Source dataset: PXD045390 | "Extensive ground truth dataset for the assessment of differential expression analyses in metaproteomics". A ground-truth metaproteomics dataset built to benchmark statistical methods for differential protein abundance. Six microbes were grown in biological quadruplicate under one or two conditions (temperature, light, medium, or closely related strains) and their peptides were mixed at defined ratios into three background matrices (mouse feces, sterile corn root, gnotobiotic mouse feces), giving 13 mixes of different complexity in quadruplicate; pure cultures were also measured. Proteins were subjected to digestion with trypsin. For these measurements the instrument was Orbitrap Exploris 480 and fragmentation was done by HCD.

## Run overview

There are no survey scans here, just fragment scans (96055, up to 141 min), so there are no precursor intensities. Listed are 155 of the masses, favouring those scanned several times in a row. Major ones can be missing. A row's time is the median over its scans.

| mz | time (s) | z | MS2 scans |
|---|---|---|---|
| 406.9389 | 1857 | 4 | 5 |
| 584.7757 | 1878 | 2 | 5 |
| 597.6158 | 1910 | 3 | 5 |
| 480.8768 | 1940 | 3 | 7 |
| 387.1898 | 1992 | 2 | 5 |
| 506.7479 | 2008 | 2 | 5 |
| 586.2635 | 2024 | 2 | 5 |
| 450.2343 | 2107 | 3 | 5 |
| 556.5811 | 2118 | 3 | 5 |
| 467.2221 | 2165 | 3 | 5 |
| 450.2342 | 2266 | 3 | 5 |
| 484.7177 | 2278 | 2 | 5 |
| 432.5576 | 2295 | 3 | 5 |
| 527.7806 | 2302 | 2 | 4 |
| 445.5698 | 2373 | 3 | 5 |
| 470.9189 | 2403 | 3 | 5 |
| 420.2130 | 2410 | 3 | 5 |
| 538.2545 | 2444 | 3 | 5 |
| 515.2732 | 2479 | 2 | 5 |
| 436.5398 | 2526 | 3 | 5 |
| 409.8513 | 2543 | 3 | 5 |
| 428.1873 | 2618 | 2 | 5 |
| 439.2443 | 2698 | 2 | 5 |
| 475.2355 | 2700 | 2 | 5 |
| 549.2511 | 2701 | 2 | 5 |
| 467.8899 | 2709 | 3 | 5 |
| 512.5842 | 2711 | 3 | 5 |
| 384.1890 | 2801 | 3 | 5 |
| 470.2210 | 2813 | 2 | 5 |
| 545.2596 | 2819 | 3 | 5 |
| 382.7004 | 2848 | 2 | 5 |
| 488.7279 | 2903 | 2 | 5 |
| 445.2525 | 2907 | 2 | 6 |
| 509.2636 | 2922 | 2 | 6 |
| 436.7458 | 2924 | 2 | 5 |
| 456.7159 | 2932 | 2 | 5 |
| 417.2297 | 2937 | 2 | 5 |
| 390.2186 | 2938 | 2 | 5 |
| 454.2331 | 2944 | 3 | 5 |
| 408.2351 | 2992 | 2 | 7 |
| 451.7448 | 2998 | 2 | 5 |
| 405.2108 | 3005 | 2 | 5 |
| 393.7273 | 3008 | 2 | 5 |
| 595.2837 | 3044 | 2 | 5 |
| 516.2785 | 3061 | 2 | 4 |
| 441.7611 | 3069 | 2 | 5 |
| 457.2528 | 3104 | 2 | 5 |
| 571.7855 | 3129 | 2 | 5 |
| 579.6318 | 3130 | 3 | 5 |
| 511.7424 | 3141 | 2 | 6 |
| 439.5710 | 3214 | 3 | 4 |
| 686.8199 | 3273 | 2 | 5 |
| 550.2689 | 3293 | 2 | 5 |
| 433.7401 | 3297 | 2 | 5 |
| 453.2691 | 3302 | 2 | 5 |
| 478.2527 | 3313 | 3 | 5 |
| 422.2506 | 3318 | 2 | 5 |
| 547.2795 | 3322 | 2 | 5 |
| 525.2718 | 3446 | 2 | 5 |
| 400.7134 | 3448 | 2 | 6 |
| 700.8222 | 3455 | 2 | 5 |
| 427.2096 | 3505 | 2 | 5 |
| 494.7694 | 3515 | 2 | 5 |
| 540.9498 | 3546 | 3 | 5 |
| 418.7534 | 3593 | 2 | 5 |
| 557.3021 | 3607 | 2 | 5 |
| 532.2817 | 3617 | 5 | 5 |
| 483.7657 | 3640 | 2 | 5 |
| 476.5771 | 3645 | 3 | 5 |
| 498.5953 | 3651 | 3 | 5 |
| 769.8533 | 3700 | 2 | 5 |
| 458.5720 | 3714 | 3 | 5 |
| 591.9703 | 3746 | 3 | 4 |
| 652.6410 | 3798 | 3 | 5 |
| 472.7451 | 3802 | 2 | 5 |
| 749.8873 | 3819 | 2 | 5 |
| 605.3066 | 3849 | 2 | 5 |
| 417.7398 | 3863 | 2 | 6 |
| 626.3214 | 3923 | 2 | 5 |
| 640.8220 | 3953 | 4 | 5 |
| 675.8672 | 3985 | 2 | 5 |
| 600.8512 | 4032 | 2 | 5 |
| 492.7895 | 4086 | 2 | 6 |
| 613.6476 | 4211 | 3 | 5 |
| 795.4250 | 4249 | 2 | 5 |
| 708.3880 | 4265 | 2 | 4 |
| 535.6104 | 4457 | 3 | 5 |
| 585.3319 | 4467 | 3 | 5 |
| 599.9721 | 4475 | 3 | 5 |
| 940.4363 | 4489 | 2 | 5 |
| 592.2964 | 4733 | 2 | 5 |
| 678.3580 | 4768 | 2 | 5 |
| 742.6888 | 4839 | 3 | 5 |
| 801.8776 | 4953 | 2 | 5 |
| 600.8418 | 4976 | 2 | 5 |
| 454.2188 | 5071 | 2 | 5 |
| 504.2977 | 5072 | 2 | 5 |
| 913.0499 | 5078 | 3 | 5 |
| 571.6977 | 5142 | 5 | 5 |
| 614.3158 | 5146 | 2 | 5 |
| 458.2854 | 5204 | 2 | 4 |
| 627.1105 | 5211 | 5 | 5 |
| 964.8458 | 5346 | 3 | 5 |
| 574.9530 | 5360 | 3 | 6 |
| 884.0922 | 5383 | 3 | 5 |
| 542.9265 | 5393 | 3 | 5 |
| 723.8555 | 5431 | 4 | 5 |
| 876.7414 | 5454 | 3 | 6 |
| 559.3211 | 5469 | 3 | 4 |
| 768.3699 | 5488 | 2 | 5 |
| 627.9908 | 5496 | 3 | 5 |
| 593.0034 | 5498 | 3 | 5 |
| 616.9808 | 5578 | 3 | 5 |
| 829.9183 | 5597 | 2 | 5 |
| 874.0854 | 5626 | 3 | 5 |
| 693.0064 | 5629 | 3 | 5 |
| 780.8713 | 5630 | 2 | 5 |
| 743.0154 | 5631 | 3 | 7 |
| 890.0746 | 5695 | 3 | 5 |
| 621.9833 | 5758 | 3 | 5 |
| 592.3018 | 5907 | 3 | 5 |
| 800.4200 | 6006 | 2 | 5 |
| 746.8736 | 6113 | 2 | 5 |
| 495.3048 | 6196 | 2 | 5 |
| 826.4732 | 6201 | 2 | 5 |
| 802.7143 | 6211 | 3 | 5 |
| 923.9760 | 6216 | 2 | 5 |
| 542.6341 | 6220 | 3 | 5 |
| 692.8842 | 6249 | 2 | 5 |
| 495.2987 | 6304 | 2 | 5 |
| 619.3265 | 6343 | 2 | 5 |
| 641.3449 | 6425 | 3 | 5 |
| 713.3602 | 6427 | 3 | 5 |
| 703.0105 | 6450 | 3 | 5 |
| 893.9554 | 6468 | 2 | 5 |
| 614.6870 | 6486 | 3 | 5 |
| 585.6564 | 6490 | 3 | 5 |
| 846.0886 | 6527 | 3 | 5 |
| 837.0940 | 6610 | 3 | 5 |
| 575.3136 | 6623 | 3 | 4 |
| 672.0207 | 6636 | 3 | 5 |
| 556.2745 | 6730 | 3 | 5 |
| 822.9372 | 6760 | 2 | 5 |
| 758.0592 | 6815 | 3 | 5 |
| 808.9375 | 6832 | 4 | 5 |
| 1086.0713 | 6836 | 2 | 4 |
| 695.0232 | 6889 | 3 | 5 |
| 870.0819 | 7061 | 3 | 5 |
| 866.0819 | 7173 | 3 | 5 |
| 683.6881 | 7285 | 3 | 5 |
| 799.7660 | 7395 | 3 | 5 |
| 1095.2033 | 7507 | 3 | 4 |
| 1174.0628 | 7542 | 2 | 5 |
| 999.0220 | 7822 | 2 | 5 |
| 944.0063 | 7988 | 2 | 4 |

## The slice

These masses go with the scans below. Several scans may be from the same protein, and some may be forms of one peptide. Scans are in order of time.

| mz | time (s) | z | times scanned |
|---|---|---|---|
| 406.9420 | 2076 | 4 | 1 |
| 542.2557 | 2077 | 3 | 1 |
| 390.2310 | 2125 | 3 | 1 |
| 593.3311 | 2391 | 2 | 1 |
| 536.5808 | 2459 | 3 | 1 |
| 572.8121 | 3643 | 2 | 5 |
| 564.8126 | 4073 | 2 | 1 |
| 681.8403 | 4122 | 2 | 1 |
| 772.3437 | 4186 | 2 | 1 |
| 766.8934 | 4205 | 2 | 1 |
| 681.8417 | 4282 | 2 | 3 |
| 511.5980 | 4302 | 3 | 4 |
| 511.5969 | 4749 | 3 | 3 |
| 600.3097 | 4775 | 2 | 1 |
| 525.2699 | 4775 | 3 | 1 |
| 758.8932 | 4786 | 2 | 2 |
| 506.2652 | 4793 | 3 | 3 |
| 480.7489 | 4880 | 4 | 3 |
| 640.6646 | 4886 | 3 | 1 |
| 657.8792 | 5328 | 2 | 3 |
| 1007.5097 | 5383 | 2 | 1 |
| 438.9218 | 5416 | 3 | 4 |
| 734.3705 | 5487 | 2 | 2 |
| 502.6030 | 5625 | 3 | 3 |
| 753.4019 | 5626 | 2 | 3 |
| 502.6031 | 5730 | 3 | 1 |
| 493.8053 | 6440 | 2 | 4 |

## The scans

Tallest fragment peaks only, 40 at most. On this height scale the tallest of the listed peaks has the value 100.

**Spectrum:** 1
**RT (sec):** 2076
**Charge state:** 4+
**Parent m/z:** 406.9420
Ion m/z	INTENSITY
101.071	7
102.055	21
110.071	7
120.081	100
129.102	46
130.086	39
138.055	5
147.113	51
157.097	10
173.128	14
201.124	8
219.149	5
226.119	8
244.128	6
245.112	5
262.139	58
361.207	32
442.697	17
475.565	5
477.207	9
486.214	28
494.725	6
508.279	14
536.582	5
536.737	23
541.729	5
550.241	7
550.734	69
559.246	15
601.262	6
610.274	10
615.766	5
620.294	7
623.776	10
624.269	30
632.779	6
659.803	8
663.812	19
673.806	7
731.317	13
Peptide call: QSREERDSEFVDK
Estimated confidence: high
Fragment matches: 120.081 -> immonium F, 550.734 -> b9-NH3^2, 262.139 -> y2, 147.113 -> y1, 129.102 -> y1-H2O, 130.086 -> y1-NH3, 361.207 -> y3, 624.269 -> b10-NH3^2, 486.214 -> b8-NH3^2, 102.055 -> immonium E, 442.697 -> b7-NH3^2, 559.246 -> b9^2, 508.279 -> y4, 731.317 -> b12-NH3^2, 623.776 -> b10-H2O^2, 101.071 -> a1, 620.294 -> y5-NH3, 550.241 -> b9-H2O^2, 673.806 -> b11-NH3^2, 494.725 -> b8^2, 632.779 -> b10^2, 244.128 -> y2-H2O, 245.112 -> y2-NH3

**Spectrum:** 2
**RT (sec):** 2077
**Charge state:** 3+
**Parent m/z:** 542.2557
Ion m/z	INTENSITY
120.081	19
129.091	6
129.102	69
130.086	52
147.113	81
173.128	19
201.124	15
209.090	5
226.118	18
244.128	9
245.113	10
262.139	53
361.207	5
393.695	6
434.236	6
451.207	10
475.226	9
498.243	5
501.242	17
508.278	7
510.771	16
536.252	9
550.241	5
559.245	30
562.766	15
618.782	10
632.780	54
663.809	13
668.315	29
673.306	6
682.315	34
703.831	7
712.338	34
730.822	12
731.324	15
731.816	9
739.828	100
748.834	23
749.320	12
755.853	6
Same neutral mass as scan 1, in a different charge state and at about the same time. Shared peaks include that scan's b9^2, b10^2, y1, y2, y3 and y4.
Peptide call: QSREERDSEFVDK
Estimated confidence: very high
Fragment matches: 739.828 -> b12^2, 147.113 -> y1, 129.102 -> y1-H2O, 632.780 -> b10^2, 262.139 -> y2, 130.086 -> y1-NH3, 682.315 -> b11^2, 559.245 -> b9^2, 120.081 -> immonium F, 501.242 -> b4, 562.766 -> y9^2, 731.324 -> b12-H2O^2 isotope, 730.822 -> b12-H2O^2, 245.113 -> y2-NH3, 451.207 -> b7^2, 244.128 -> y2-H2O, 536.252 -> p-H2O^3, 508.278 -> y4, 393.695 -> b6^2, 673.306 -> b11-H2O^2, 550.241 -> b9-H2O^2, 361.207 -> y3, 498.243 -> y8^2

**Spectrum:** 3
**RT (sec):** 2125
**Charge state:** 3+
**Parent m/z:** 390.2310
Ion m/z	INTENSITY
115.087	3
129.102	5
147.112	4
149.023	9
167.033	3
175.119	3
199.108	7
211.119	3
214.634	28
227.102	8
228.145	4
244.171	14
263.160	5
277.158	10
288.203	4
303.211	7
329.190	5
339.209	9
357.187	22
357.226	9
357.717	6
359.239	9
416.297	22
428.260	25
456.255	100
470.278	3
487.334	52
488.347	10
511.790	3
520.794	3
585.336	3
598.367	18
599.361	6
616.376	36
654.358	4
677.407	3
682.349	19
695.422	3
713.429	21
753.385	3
Peptide call: AREVPEAIRK
Estimated confidence: very high
Fragment matches: 456.255 -> b4, 487.334 -> y4, 616.376 -> y5, 428.260 -> a4, 416.297 -> y3, 357.187 -> b3, 713.429 -> y6, 682.349 -> b6, 598.367 -> y5-H2O, 244.171 -> y4^2, 277.158 -> b5^2, 227.102 -> PE internal, 199.108 -> PE-CO internal, 303.211 -> y2, 129.102 -> y1-H2O, 329.190 -> a3, 147.112 -> y1, 654.358 -> a6, 228.145 -> b2, 211.119 -> b2-NH3, 753.385 -> b7, 695.422 -> y6-H2O, 511.790 -> b9^2

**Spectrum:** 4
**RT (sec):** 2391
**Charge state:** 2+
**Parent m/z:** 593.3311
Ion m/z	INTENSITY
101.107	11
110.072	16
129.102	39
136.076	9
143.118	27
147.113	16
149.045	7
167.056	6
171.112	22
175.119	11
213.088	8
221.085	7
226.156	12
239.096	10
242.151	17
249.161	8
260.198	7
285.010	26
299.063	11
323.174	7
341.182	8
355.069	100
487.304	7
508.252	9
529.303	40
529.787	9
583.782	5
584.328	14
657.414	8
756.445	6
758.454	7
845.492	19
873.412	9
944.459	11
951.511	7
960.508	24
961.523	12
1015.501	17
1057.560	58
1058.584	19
Peptide call: KPDSTAVQAIR
Estimated confidence: very high
Fragment matches: 1057.560 -> y10, 960.508 -> y9, 845.492 -> y8, 584.328 -> p-H2O^2, 226.156 -> b2, 101.107 -> a1, 175.119 -> y1, 657.414 -> y6, 341.182 -> b3, 487.304 -> y4, 758.454 -> y7, 323.174 -> b3-H2O

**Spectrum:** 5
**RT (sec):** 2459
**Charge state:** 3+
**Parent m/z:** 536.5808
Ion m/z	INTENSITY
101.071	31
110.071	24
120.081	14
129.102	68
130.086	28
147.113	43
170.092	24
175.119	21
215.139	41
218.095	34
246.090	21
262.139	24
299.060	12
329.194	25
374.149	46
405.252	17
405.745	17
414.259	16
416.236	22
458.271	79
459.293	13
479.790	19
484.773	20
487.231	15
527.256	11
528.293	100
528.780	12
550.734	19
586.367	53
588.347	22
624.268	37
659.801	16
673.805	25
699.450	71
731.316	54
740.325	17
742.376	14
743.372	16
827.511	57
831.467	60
Against scan 1, the neutral mass is about 17.02 Da lighter. Shared peaks include scan 1's y1 and y2. Moved by the same mass, divided by the ion's charge: that scan's b9^2 to 550.734, b10^2 to 624.268.
Peptide call: [Gln->pyro-Glu]-QSREERDSEFVDK
Estimated confidence: high
Fragment matches: 129.102 -> y1-H2O, 731.316 -> b12^2, 147.113 -> y1, 624.268 -> b10^2, 101.071 -> immonium Q, 130.086 -> y1-NH3, 673.805 -> b11^2, 262.139 -> y2, 550.734 -> b9^2, 120.081 -> immonium F

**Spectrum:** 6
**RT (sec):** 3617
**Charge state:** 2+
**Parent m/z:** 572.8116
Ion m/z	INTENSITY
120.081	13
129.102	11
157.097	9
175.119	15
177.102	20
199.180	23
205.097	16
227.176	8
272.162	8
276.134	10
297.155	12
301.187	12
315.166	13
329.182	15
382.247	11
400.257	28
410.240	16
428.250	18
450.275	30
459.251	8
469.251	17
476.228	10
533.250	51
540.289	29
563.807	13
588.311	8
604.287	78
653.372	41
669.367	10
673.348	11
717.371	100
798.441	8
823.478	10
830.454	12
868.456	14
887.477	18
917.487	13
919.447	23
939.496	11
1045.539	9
Peptide call: VGTGIIAGGPM[Oxidation]R
Estimated confidence: very high
Fragment matches: 717.371 -> y7, 604.287 -> y6, 533.250 -> y5, 653.372 -> y7-CH4SO, 540.289 -> y6-CH4SO, 400.257 -> a5, 199.180 -> II-CO internal, 428.250 -> b5, 887.477 -> y9, 469.251 -> y5-CH4SO, 410.240 -> b5-H2O, 175.119 -> y1, 329.182 -> GTGI internal, 563.807 -> p-H2O^2, 315.166 -> b4, 297.155 -> b4-H2O, 830.454 -> y8, 129.102 -> a2, 476.228 -> y4, 823.478 -> y9-CH4SO, 1045.539 -> y11, 157.097 -> b2, 272.162 -> TGI internal, 227.176 -> II internal

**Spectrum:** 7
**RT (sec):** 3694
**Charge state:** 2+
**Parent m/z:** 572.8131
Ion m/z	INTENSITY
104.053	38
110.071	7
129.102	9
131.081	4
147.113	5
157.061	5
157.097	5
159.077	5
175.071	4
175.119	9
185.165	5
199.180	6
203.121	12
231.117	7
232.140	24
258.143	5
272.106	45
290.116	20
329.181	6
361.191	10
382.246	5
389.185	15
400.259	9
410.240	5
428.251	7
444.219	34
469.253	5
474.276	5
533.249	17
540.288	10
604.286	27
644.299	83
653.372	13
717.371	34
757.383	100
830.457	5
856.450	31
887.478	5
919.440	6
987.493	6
The same precursor as scan 6. Recurring here: scan 6's b2, b5, y1, y5, y6, y7, y8 and y9.
Peptide call: VGTGIIAGGPM[Oxidation]R
Estimated confidence: very high
Fragment matches: 104.053 -> immonium M, 717.371 -> y7, 604.286 -> y6, 533.249 -> y5, 653.372 -> y7-CH4SO, 540.288 -> y6-CH4SO, 129.102 -> a2, 175.119 -> y1, 428.251 -> b5, 329.181 -> GTGI internal, 887.478 -> y9, 830.457 -> y8, 469.253 -> y5-CH4SO, 410.240 -> b5-H2O, 258.143 -> b3, 157.097 -> b2
Probable second peptide in the scan: GTMVLAEPDGR, charge 2, m/z 573.28; its peaks: 159.077 -> b2, 232.140 -> y2, 290.116 -> b3, 389.185 -> b4, 444.219 -> y4, 644.299 -> y6, 757.383 -> y7, 856.450 -> y8, 987.493 -> y9

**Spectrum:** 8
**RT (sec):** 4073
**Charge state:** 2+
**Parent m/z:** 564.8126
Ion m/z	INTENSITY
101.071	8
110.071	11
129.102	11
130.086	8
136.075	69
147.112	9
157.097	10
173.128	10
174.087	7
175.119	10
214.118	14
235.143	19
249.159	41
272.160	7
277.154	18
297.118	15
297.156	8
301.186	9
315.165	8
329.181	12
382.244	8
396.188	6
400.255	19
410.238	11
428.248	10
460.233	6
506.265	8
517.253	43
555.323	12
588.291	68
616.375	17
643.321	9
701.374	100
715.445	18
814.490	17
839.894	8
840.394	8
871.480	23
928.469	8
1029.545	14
Relative to scan 6, this peptide measures about 16.00 Da lighter. The peaks in common include that scan's b2, b4, b5 and y1. Shifted by that mass: scan 6's y4 to 460.233, y5 to 517.253, y6 to 588.291, y7 to 701.374, y9 to 871.480.
Peptide call: VGTGIIAGGPMR
Estimated confidence: very high
Fragment matches: 701.374 -> y7, 588.291 -> y6, 517.253 -> y5, 871.480 -> y9, 400.255 -> a5, 1029.545 -> y11, 329.181 -> GTGI internal, 410.238 -> b5-H2O, 129.102 -> a2, 157.097 -> b2, 428.248 -> b5, 175.119 -> y1, 315.165 -> b4, 297.156 -> b4-H2O, 272.160 -> TGI internal, 460.233 -> y4

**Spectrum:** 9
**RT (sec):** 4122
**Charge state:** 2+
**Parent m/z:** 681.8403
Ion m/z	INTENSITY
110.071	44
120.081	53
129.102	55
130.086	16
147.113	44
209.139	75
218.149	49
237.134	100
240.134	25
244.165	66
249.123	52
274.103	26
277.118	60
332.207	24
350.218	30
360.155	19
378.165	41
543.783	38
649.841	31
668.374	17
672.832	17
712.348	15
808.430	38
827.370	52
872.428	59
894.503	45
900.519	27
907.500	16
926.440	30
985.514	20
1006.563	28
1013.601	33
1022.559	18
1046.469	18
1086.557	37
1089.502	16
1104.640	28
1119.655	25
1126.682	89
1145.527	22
Peptide call: FETLGM[Oxidation]HDVVAK
Estimated confidence: very high
Fragment matches: 277.118 -> b2, 872.428 -> y8, 129.102 -> y1-H2O, 120.081 -> immonium F, 249.123 -> a2, 218.149 -> y2, 147.113 -> y1, 110.071 -> immonium H, 378.165 -> b3, 543.783 -> y10^2, 808.430 -> y8-CH4SO, 1086.557 -> y10, 649.841 -> p-CH4SO^2, 1145.527 -> b10, 985.514 -> y9, 360.155 -> b3-H2O, 1022.559 -> y10-CH4SO, 1046.469 -> b9, 672.832 -> p-H2O^2, 668.374 -> y6, 130.086 -> y1-NH3

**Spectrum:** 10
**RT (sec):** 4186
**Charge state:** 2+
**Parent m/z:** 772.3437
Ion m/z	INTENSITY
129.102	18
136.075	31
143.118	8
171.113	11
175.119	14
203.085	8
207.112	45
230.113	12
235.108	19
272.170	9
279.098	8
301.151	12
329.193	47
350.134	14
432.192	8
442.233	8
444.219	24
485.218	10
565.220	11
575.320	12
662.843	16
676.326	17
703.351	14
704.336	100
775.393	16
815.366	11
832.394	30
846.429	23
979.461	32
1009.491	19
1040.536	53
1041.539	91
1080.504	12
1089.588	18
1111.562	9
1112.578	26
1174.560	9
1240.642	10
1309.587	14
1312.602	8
Peptide call: AYDDTFQPYNGPR
Estimated confidence: very high
Fragment matches: 329.193 -> y3, 207.112 -> a2, 136.075 -> immonium Y, 235.108 -> b2, 703.351 -> y6, 175.119 -> y1, 350.134 -> b3, 1309.587 -> y11, 272.170 -> y2

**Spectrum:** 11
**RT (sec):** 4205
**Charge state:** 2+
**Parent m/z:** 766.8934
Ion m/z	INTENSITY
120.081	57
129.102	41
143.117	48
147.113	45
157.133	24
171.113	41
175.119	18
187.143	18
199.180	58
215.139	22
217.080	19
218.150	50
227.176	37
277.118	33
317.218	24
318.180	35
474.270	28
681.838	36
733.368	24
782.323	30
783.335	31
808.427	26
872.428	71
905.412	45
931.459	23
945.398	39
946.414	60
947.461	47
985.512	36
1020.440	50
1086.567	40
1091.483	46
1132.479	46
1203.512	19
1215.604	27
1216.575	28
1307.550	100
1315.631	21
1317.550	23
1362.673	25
Against scan 9, the neutral mass is about 170.11 Da heavier. Recurring here: scan 9's y1, y2, y8, y9 and y10. Shifted by that mass: scan 9's b9 to 1216.575 (b11 here), b10 to 1315.631 (b12 here).
Peptide call: AVFETLGM[Oxidation]HDVVAK
Estimated confidence: very high
Fragment matches: 872.428 -> y8, 120.081 -> immonium F, 218.150 -> y2, 143.117 -> a2, 147.113 -> y1, 171.113 -> b2, 129.102 -> y1-H2O, 1086.567 -> y10, 681.838 -> y12^2, 985.512 -> y9, 318.180 -> b3, 1216.575 -> b11, 1215.604 -> y11, 808.427 -> y8-CH4SO, 1362.673 -> y12, 317.218 -> y3, 1315.631 -> b12
Probable second peptide in the scan: ILSEADGDC[Carbamidomethyl]VGIER, charge 2, m/z 767.36; its peaks: 175.119 -> y1, 227.176 -> b2, 474.270 -> y4, 733.368 -> y6, 905.412 -> y8, 1020.440 -> y9, 1091.483 -> y10, 1307.550 -> y12

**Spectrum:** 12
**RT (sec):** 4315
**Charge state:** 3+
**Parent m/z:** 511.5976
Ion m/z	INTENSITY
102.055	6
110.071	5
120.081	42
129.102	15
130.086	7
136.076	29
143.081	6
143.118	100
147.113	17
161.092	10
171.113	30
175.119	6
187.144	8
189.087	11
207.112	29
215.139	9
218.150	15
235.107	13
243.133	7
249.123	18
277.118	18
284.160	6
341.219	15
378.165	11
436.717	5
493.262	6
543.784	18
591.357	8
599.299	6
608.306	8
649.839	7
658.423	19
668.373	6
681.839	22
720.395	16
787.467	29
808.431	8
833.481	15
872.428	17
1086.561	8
Same neutral mass as scan 11, at another charge, but 2 min later. Recurring here: that scan's b2, y1, y2, y8, y10 and y12^2.
Peptide call: AVFETLGM[Oxidation]HDVVAK
Estimated confidence: very high
Fragment matches: 143.118 -> a2, 120.081 -> immonium F, 171.113 -> b2, 681.839 -> y12^2, 277.118 -> FE internal, 543.784 -> y10^2, 249.123 -> FE-CO internal, 147.113 -> y1, 872.428 -> y8, 218.150 -> y2, 129.102 -> y1-H2O, 378.165 -> FET internal, 215.139 -> TL internal, 808.431 -> y8-CH4SO, 187.144 -> TL-CO internal, 608.306 -> y11^2, 1086.561 -> y10, 130.086 -> y1-NH3, 649.839 -> y12-CH4SO^2, 493.262 -> y9^2, 102.055 -> immonium E, 599.299 -> y11-H2O^2, 668.373 -> y6, 110.071 -> immonium H, 436.717 -> y8^2

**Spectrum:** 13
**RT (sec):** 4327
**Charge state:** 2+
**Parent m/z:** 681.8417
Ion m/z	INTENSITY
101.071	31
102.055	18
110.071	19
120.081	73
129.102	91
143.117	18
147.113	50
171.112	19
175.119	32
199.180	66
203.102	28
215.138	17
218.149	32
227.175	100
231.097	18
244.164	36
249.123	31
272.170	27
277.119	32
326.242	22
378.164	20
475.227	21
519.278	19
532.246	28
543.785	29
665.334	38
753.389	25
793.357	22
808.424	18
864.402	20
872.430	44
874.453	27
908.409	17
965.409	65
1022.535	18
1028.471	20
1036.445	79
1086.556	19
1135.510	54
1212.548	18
Same precursor as scan 9, but 3 min later. Recurring here: that scan's b2, b3, y1, y2, y8, y10 and y10^2.
Peptide call: FETLGM[Oxidation]HDVVAK
Estimated confidence: moderate
Fragment matches: 129.102 -> y1-H2O, 120.081 -> immonium F, 147.113 -> y1, 872.430 -> y8, 277.119 -> b2, 218.149 -> y2, 249.123 -> a2, 543.785 -> y10^2, 378.164 -> b3, 110.071 -> immonium H, 1086.556 -> y10, 102.055 -> immonium E

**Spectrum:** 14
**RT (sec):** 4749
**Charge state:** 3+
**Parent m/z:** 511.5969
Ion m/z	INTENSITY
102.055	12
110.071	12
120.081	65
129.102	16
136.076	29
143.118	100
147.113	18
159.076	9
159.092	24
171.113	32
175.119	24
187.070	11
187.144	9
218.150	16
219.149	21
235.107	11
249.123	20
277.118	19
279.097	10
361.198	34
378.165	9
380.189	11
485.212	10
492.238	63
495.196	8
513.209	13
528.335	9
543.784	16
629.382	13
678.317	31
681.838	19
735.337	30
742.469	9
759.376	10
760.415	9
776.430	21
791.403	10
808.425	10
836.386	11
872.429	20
The same precursor as scan 12, but 7 min later. Recurring here: that scan's b2, y1, y2, y8, y10^2 and y12^2.
Peptide call: AVFETLGM[Oxidation]HDVVAK
Estimated confidence: high
Fragment matches: 143.118 -> a2, 120.081 -> immonium F, 171.113 -> b2, 872.429 -> y8, 681.838 -> y12^2, 147.113 -> y1, 129.102 -> y1-H2O, 543.784 -> y10^2, 218.150 -> y2, 102.055 -> immonium E, 110.071 -> immonium H, 808.425 -> y8-CH4SO, 378.165 -> FET internal
Probable second peptide in the scan: EGTGWMWR, charge 2, m/z 511.73; its peaks: 175.119 -> y1, 187.070 -> b2, 361.198 -> y2, 492.238 -> y3, 678.317 -> y4, 735.337 -> y5, 836.386 -> y6

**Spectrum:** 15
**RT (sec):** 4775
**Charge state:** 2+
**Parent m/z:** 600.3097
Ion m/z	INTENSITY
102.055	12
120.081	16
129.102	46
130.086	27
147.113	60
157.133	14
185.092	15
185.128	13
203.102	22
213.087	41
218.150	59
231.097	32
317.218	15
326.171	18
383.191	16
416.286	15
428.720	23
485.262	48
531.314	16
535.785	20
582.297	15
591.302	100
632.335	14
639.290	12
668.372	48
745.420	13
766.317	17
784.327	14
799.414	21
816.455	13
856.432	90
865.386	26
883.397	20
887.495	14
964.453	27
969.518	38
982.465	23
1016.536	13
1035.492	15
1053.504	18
Relative to scan 9, the neutral mass is about 163.06 Da lighter. Recurring here: scan 9's y1, y2 and y6. Shifted by that mass: that scan's b9 to 883.397 (b8 here), b10 to 982.465 (b9 here).
Peptide call: ETLGMHDVVAK
Estimated confidence: very high
Fragment matches: 591.302 -> p-H2O^2, 856.432 -> y8, 147.113 -> y1, 218.150 -> y2, 485.262 -> y9^2, 668.372 -> y6, 129.102 -> y1-H2O, 213.087 -> b2-H2O, 969.518 -> y9, 231.097 -> b2, 130.086 -> y1-NH3, 964.453 -> b9-H2O, 865.386 -> b8-H2O, 428.720 -> y8^2, 982.465 -> b9, 203.102 -> a2, 799.414 -> y7, 883.397 -> b8, 535.785 -> y10^2, 1053.504 -> b10, 326.171 -> b3-H2O, 766.317 -> b7-H2O, 383.191 -> b4-H2O, 531.314 -> y5, 416.286 -> y4, 317.218 -> y3, 1035.492 -> b10-H2O, 784.327 -> b7, 102.055 -> a1

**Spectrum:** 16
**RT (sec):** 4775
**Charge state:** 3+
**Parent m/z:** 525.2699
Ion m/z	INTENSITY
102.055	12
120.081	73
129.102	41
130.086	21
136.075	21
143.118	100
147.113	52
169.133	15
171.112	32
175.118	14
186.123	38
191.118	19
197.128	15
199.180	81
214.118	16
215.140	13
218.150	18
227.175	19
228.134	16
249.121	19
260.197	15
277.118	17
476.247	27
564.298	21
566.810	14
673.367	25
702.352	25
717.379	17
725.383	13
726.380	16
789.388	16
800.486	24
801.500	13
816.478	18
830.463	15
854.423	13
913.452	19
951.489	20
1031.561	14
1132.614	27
Peptide call: AVFETLGMH[Carbamidomethyl]DVVAK
Estimated confidence: very low
Fragment matches: 143.118 -> a2, 120.081 -> immonium F, 147.113 -> y1, 129.102 -> y1-H2O, 171.112 -> b2, 702.352 -> y12^2, 130.086 -> y1-NH3, 564.298 -> y10^2, 913.452 -> y8, 218.150 -> y2, 102.055 -> immonium E

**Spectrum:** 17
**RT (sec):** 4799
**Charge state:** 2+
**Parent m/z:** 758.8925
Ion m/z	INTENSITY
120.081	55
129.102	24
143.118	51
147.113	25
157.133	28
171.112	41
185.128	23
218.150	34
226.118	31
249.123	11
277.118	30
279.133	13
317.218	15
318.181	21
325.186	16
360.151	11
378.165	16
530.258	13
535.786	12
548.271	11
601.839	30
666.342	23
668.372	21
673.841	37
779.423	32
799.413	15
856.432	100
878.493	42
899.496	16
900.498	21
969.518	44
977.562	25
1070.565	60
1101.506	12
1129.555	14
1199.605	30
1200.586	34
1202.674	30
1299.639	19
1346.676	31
Compared with scan 14, the neutral mass is about 16.00 Da lighter. Shared peaks include that scan's b2, y1 and y2. Moved by the same mass, divided by the ion's charge: that scan's y8 to 856.432, y10^2 to 535.786, y12^2 to 673.841.
Peptide call: AVFETLGMHDVVAK
Estimated confidence: very high
Fragment matches: 856.432 -> y8, 1070.565 -> y10, 120.081 -> immonium F, 143.118 -> a2, 969.518 -> y9, 171.112 -> b2, 673.841 -> y12^2, 218.150 -> y2, 1346.676 -> y12, 1199.605 -> y11, 277.118 -> FE internal, 147.113 -> y1, 129.102 -> y1-H2O, 318.181 -> b3, 668.372 -> y6, 1299.639 -> b12, 378.165 -> FET internal, 317.218 -> y3, 799.413 -> y7, 530.258 -> b5-H2O, 1101.506 -> b10, 535.786 -> y10^2, 249.123 -> FE-CO internal, 548.271 -> b5
Probable second peptide in the scan: AIEPQVVITTTTSR, charge 2, m/z 758.42; its peaks: 185.128 -> b2, 666.342 -> y6, 779.423 -> y7, 878.493 -> y8, 977.562 -> y9, 1202.674 -> y11

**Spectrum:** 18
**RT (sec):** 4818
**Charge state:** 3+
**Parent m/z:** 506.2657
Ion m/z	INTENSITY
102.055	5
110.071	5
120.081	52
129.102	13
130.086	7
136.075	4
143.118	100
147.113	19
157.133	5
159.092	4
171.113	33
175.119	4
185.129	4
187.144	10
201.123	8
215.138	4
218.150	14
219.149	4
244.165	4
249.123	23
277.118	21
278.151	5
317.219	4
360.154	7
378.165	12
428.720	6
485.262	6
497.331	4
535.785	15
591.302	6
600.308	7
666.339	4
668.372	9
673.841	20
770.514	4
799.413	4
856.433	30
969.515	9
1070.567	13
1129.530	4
The same neutral mass as scan 17, in a different charge state and at about the same time. Shared peaks include scan 17's y3, y6, y7, y8, y9, y10, y10^2 and y12^2.
Peptide call: AVFETLGMHDVVAK
Estimated confidence: very high
Fragment matches: 143.118 -> a2, 120.081 -> immonium F, 171.113 -> b2, 856.433 -> y8, 249.123 -> FE-CO internal, 277.118 -> FE internal, 673.841 -> y12^2, 147.113 -> y1, 535.785 -> y10^2, 218.150 -> y2, 129.102 -> y1-H2O, 1070.567 -> y10, 378.165 -> FET internal, 187.144 -> TL-CO internal, 969.515 -> y9, 668.372 -> y6, 201.123 -> y2-NH3, 130.086 -> y1-NH3, 600.308 -> y11^2, 360.154 -> FET-H2O internal, 485.262 -> y9^2, 591.302 -> y11-H2O^2, 428.720 -> y8^2, 110.071 -> immonium H, 102.055 -> immonium E, 799.413 -> y7, 317.219 -> y3, 215.138 -> TL internal

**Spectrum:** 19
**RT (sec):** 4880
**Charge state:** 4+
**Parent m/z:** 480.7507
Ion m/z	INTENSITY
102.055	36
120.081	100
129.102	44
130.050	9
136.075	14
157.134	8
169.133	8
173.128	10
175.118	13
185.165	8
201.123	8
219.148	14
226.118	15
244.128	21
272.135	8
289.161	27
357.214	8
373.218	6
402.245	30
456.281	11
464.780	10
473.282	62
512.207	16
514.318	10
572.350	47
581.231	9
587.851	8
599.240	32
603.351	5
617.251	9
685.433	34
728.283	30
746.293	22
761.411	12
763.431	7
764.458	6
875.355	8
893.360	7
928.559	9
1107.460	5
Peptide call: EERDSEFVDKLVAINR
Estimated confidence: very high
Fragment matches: 120.081 -> immonium F, 473.282 -> y4, 572.350 -> y5, 102.055 -> a1, 685.433 -> y6, 599.240 -> b5-H2O, 728.283 -> b6-H2O, 402.245 -> y3, 289.161 -> y2, 746.293 -> b6, 244.128 -> DK internal, 512.207 -> b4-H2O, 175.118 -> y1, 456.281 -> VDKL internal, 464.780 -> y8^2, 514.318 -> y9^2, 617.251 -> b5, 928.559 -> y8, 357.214 -> DKL internal, 587.851 -> y10^2, 272.135 -> y2-NH3, 875.355 -> b7-H2O, 893.360 -> b7, 1107.460 -> b9

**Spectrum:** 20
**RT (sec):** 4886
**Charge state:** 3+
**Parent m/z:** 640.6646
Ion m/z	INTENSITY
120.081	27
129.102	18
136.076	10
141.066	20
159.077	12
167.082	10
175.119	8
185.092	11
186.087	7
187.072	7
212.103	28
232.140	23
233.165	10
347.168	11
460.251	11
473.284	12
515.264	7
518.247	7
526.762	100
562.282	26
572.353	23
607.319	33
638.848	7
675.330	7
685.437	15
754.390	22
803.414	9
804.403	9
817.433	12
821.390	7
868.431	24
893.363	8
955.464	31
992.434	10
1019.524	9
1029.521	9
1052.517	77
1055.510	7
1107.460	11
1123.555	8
Same neutral mass as scan 19, at another charge and at about the same time. The peaks in common include scan 19's b7, b9, y1, y4, y5 and y6.
Peptide call: EERDSEFVDKLVAINR
Estimated confidence: high
Fragment matches: 120.081 -> immonium F, 572.353 -> y5, 685.437 -> y6, 473.284 -> y4, 1107.460 -> b9, 992.434 -> b8, 893.363 -> b7, 175.119 -> y1

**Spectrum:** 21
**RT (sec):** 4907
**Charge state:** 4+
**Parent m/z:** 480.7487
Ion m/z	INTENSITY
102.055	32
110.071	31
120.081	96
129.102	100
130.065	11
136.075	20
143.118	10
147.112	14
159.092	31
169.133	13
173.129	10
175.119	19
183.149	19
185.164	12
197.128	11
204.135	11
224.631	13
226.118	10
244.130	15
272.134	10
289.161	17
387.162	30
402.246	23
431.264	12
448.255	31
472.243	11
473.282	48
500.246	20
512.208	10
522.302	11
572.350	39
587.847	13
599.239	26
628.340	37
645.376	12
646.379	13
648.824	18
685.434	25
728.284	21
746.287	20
Same neutral mass as scan 20, at another charge and at about the same time. Shared peaks include that scan's y1, y4, y5 and y6.
Peptide call: EERDSEFVDKLVAINR
Estimated confidence: high
Fragment matches: 120.081 -> immonium F, 473.282 -> y4, 572.350 -> y5, 102.055 -> a1, 599.239 -> b5-H2O, 685.434 -> y6, 402.246 -> y3, 728.284 -> b6-H2O, 746.287 -> b6, 175.119 -> y1, 289.161 -> y2, 244.130 -> DK internal, 587.847 -> y10^2, 512.208 -> b4-H2O, 272.134 -> y2-NH3
Probable second peptide in the scan: DRDIKPLDAWEHPFGK, charge 4, m/z 481.75; its peaks: 147.112 -> y1, 204.135 -> y2, 387.162 -> b3, 448.255 -> y4, 500.246 -> b4, 628.340 -> b5

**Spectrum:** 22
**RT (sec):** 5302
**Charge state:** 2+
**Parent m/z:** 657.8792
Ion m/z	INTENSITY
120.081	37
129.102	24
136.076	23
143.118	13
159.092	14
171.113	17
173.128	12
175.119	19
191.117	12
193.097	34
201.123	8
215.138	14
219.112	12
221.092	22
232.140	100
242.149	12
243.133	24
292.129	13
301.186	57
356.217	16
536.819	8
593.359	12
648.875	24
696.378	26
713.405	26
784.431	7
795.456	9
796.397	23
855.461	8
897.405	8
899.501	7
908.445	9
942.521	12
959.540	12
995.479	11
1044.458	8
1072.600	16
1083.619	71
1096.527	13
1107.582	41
Peptide call: ELIFVPLRDGR
Estimated confidence: very high
Fragment matches: 232.140 -> y2, 1083.619 -> b9, 120.081 -> immonium F, 713.405 -> y6, 696.378 -> y6-NH3, 243.133 -> b2, 648.875 -> p-H2O^2, 175.119 -> y1, 356.217 -> b3, 215.138 -> a2, 593.359 -> y10^2, 942.521 -> y8-NH3, 959.540 -> y8, 536.819 -> y9^2

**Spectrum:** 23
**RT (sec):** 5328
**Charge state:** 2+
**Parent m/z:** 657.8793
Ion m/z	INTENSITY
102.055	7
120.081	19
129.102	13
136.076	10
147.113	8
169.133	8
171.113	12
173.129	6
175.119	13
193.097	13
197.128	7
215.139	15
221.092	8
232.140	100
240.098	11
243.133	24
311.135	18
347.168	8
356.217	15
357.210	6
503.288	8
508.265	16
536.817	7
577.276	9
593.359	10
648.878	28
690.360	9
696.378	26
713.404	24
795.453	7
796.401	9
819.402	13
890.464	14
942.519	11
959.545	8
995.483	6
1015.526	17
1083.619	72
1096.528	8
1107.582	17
Same precursor as scan 22 and at about the same time. The peaks in common include scan 22's b3, b9, y1, y2, y6, y8, y9^2 and y10^2.
Peptide call: ELIFVPLRDGR
Estimated confidence: very high
Fragment matches: 232.140 -> y2, 1083.619 -> b9, 648.878 -> p-H2O^2, 696.378 -> y6-NH3, 243.133 -> b2, 713.404 -> y6, 120.081 -> immonium F, 356.217 -> b3, 215.139 -> a2, 175.119 -> y1, 942.519 -> y8-NH3, 593.359 -> y10^2, 347.168 -> y3, 959.545 -> y8, 503.288 -> b4, 169.133 -> VP-CO internal, 536.817 -> y9^2, 197.128 -> VP internal, 102.055 -> a1, 795.453 -> y7-NH3, 357.210 -> y6^2

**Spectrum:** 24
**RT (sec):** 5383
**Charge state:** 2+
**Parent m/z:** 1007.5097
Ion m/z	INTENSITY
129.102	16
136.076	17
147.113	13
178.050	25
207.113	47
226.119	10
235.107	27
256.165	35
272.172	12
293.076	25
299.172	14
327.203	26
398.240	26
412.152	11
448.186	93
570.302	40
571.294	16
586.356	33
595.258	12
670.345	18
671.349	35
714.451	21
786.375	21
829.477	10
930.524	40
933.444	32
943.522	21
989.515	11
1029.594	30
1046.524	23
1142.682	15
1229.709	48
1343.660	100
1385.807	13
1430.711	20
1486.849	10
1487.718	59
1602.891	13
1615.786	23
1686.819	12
Peptide call: GVVAAQGSPAEIFDTPSNPR via the M+1 peak
Estimated confidence: very high
Fragment matches: 1343.660 -> y12, 1487.718 -> y14, 570.302 -> y5, 671.349 -> y6, 256.165 -> b3, 933.444 -> y8, 398.240 -> b5, 327.203 -> b4, 1046.524 -> y9, 1615.786 -> y15, 786.375 -> y7, 1430.711 -> y13, 670.345 -> b8, 129.102 -> a2, 272.172 -> y2, 1686.819 -> y16

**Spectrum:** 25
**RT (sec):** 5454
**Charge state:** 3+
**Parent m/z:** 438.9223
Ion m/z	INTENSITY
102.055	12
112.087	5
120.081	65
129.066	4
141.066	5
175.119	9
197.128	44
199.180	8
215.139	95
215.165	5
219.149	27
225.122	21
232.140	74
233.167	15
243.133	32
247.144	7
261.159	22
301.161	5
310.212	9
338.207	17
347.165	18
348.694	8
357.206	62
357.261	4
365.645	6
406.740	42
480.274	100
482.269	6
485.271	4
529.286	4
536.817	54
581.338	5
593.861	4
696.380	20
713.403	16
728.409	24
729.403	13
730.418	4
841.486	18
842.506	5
The same neutral mass as scan 23, at another charge, but 2 min later. The peaks in common include scan 23's b2, y1, y2, y3, y6, y6^2 and y9^2.
Peptide call: ELIFVPLRDGR
Estimated confidence: very high
Fragment matches: 480.274 -> y8^2, 215.139 -> a2, 232.140 -> y2, 120.081 -> immonium F, 357.206 -> y6^2, 536.817 -> y9^2, 197.128 -> VP internal, 406.740 -> y7^2, 243.133 -> b2, 219.149 -> FV-CO internal, 261.159 -> IF internal, 225.122 -> b2-H2O, 696.380 -> y6-NH3, 347.165 -> y3, 338.207 -> b3-H2O, 713.403 -> y6, 102.055 -> a1, 310.212 -> VPL internal, 175.119 -> y1, 348.694 -> y6-NH3^2, 247.144 -> FV internal, 482.269 -> PLRD internal, 112.087 -> immonium R-NH3, 485.271 -> b4-H2O

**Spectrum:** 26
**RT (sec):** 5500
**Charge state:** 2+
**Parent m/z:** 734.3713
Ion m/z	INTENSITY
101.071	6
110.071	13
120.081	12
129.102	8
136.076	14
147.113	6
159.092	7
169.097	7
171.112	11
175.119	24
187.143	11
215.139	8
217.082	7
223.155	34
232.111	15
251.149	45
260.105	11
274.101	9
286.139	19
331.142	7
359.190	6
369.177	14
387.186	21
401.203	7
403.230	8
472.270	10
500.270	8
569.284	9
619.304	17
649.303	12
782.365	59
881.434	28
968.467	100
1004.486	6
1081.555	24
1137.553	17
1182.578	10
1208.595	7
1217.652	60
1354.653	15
Peptide call: unidentified

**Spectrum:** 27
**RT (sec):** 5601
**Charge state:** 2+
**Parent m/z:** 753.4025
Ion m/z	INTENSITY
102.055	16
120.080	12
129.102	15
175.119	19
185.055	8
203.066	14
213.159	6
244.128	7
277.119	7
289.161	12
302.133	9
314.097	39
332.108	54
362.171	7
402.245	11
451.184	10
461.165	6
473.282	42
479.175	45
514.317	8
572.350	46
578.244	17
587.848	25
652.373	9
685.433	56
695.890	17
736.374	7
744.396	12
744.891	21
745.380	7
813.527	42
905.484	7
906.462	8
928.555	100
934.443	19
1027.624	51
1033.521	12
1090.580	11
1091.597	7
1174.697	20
Against scan 21, this peptide measures about 414.18 Da lighter. The peaks in common include scan 21's y1, y2, y3, y4, y5, y6 and y10^2. Shifted by that mass: scan 21's b6 to 332.108 (b3 here).
Peptide call: DSEFVDKLVAINR
Estimated confidence: very high
Fragment matches: 928.555 -> y8, 685.433 -> y6, 332.108 -> b3, 1027.624 -> y9, 572.350 -> y5, 479.175 -> b4, 473.282 -> y4, 813.527 -> y7, 314.097 -> b3-H2O, 587.848 -> y10^2, 744.891 -> p-NH3^2, 1174.697 -> y10, 175.119 -> y1, 934.443 -> b8, 578.244 -> b5, 695.890 -> y12^2, 102.055 -> immonium E, 203.066 -> b2, 744.396 -> p-H2O^2, 120.080 -> immonium F, 1033.521 -> b9, 289.161 -> y2, 402.245 -> y3, 451.184 -> a4, 652.373 -> y11^2, 514.317 -> y9^2, 185.055 -> b2-H2O, 362.171 -> FVD internal, 244.128 -> DK internal, 277.119 -> EF internal, 461.165 -> b4-H2O, 213.159 -> LV internal

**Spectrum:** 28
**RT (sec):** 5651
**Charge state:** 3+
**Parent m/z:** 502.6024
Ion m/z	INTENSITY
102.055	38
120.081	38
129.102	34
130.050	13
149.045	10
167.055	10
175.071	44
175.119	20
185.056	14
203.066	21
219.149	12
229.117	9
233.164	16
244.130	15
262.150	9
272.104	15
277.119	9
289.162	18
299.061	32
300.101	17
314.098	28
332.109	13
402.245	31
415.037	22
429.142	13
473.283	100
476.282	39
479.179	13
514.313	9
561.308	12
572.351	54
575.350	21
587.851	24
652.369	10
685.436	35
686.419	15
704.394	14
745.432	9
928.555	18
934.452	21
The same neutral mass as scan 27, at another charge. Recurring here: that scan's y3, y4, y5, y6, y8, y9^2, y10^2 and y11^2.
Peptide call: DSEFVDKLVAINR
Estimated confidence: very high
Fragment matches: 473.283 -> y4, 572.351 -> y5, 175.071 -> a2, 120.081 -> immonium F, 102.055 -> immonium E, 685.436 -> y6, 402.245 -> y3, 314.098 -> b3-H2O, 587.851 -> y10^2, 203.066 -> b2, 934.452 -> b8, 175.119 -> y1, 928.555 -> y8, 289.162 -> y2, 244.130 -> DK internal, 185.056 -> b2-H2O, 332.109 -> b3, 479.179 -> b4, 652.369 -> y11^2, 514.313 -> y9^2, 277.119 -> EF internal

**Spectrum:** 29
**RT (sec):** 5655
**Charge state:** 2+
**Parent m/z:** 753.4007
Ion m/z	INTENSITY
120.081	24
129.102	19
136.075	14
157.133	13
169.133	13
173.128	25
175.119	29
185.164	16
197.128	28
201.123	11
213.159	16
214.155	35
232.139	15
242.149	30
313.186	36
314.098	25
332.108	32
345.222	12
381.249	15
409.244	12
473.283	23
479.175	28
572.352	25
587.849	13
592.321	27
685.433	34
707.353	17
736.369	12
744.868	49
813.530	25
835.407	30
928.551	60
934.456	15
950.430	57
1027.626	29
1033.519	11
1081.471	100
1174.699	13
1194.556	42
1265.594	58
Same neutral mass as scan 28, at another charge and at about the same time. The peaks in common include scan 28's b4, b8, y1, y4, y5, y6, y8 and y10^2.
Peptide call: DSEFVDKLVAINR
Estimated confidence: very high
Fragment matches: 928.551 -> y8, 685.433 -> y6, 332.108 -> b3, 1027.626 -> y9, 175.119 -> y1, 479.175 -> b4, 813.530 -> y7, 572.352 -> y5, 314.098 -> b3-H2O, 120.081 -> immonium F, 473.283 -> y4, 934.456 -> b8, 587.849 -> y10^2, 1174.699 -> y10, 1033.519 -> b9
Probable second peptide in the scan: QLAIMDQDGFNVR, charge 2, m/z 753.87; its peaks: 242.149 -> b2, 313.186 -> b3, 592.321 -> y5, 835.407 -> y7, 950.430 -> y8, 1081.471 -> y9, 1194.556 -> y10, 1265.594 -> y11

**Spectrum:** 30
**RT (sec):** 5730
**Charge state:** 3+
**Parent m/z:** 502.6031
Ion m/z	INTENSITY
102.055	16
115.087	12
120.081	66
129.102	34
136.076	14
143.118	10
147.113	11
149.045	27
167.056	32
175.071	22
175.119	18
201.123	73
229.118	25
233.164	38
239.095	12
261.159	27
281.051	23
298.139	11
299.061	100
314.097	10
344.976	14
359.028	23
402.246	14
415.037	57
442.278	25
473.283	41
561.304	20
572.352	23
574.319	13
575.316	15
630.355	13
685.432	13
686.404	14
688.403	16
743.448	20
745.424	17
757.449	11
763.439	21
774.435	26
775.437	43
The same neutral mass as scan 29, at another charge. The peaks in common include that scan's y1, y4, y5 and y6.
Peptide call: DSEFVDKLVAINR
Estimated confidence: high
Fragment matches: 120.081 -> immonium F, 473.283 -> y4, 572.352 -> y5, 175.071 -> a2, 175.119 -> y1, 102.055 -> immonium E, 402.246 -> y3, 685.432 -> y6, 314.097 -> b3-H2O

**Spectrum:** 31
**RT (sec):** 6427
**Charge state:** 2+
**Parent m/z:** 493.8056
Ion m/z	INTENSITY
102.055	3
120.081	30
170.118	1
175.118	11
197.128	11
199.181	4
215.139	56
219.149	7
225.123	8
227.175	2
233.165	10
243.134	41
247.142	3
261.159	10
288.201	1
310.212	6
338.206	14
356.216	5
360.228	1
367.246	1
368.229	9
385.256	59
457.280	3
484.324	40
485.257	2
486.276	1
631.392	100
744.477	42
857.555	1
Compared with scan 22, this peptide measures about 328.15 Da lighter. Shared peaks include that scan's b2, b3 and y1. Shifted by that mass: scan 22's y6 to 385.256 (y3 here), y8 to 631.392 (y5 here).
Peptide call: ELIFVPLR
Estimated confidence: very high
Fragment matches: 631.392 -> y5, 385.256 -> y3, 215.139 -> a2, 744.477 -> y6, 243.134 -> b2, 484.324 -> y4, 120.081 -> immonium F, 338.206 -> b3-H2O, 197.128 -> VP internal, 175.118 -> y1, 233.165 -> IF-CO internal, 261.159 -> IF internal, 368.229 -> y3-NH3, 225.123 -> b2-H2O, 219.149 -> FV-CO internal, 310.212 -> VPL internal, 356.216 -> b3, 199.181 -> LI-CO internal, 247.142 -> FV internal, 102.055 -> a1, 457.280 -> IFVP internal, 227.175 -> LI internal, 367.246 -> y3-H2O, 360.228 -> IFV internal, 857.555 -> y7, 288.201 -> y2

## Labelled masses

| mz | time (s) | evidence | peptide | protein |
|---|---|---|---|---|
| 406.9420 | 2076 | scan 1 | QSREERDSEFVDK | rpsE |
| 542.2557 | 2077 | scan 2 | QSREERDSEFVDK | rpsE |
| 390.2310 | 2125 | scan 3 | AREVPEAIRK | rpsE |
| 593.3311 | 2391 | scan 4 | KPDSTAVQAIR | ABC transporter component (Q1MKG6) |
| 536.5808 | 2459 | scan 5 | [Gln->pyro-Glu]-QSREERDSEFVDK | rpsE |
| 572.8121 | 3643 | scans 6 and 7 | VGTGIIAGGPM[Oxidation]R | rpsE |
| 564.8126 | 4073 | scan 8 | VGTGIIAGGPMR | rpsE |
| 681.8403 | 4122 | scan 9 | FETLGM[Oxidation]HDVVAK | rpsE |
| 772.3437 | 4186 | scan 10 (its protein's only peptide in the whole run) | AYDDTFQPYNGPR | Lectin-like protein BA14k (A0A444HSB5) (rests on one peptide) |
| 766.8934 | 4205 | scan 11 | AVFETLGM[Oxidation]HDVVAK | rpsE |
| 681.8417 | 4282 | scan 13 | FETLGM[Oxidation]HDVVAK (uncertain) | rpsE, if the peptide is right |
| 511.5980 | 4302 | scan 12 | AVFETLGM[Oxidation]HDVVAK | rpsE |
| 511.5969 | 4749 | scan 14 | AVFETLGM[Oxidation]HDVVAK | rpsE |
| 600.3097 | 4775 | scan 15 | ETLGMHDVVAK | rpsE |
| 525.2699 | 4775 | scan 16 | AVFETLGMH[Carbamidomethyl]DVVAK (only a guess) | rpsE, if the peptide is right |
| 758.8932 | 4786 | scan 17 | AVFETLGMHDVVAK | rpsE |
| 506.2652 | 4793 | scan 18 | AVFETLGMHDVVAK | rpsE |
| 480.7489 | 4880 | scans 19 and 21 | EERDSEFVDKLVAINR | rpsE |
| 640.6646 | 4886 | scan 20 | EERDSEFVDKLVAINR | rpsE |
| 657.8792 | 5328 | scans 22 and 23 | ELIFVPLRDGR | rpsE |
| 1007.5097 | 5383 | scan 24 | GVVAAQGSPAEIFDTPSNPR via the M+1 peak | ABC transporter component (Q1MKG6) |
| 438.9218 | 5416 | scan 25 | ELIFVPLRDGR | rpsE |
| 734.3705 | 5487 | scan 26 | unknown | - |
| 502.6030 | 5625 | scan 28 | DSEFVDKLVAINR | rpsE |
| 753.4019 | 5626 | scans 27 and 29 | DSEFVDKLVAINR | rpsE |
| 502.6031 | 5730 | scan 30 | DSEFVDKLVAINR | rpsE |
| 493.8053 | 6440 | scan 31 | ELIFVPLR | rpsE |

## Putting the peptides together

- Scans 1, 2, 3, 5, 6, 7, 8, 9, 11, 12, 14, 15, 17, 18, 19, 20, 21, 22, 23, 25, 27, 28, 29, 30 and 31: 10 peptides of Small ribosomal subunit protein uS5 (rpsE, Q1MIC4, Rhizobium johnstonii). These scans cover residues 13-31, 64-73, 81-91 and 113-138 of its 189 residues. Scans 13 and 16 may belong here too.
- Scans 4 and 24: 2 peptides of ABC transporter component (RL1042, Q1MKG6, Rhizobium johnstonii). These scans cover residues 69-79 and 215-234 of its 246 residues.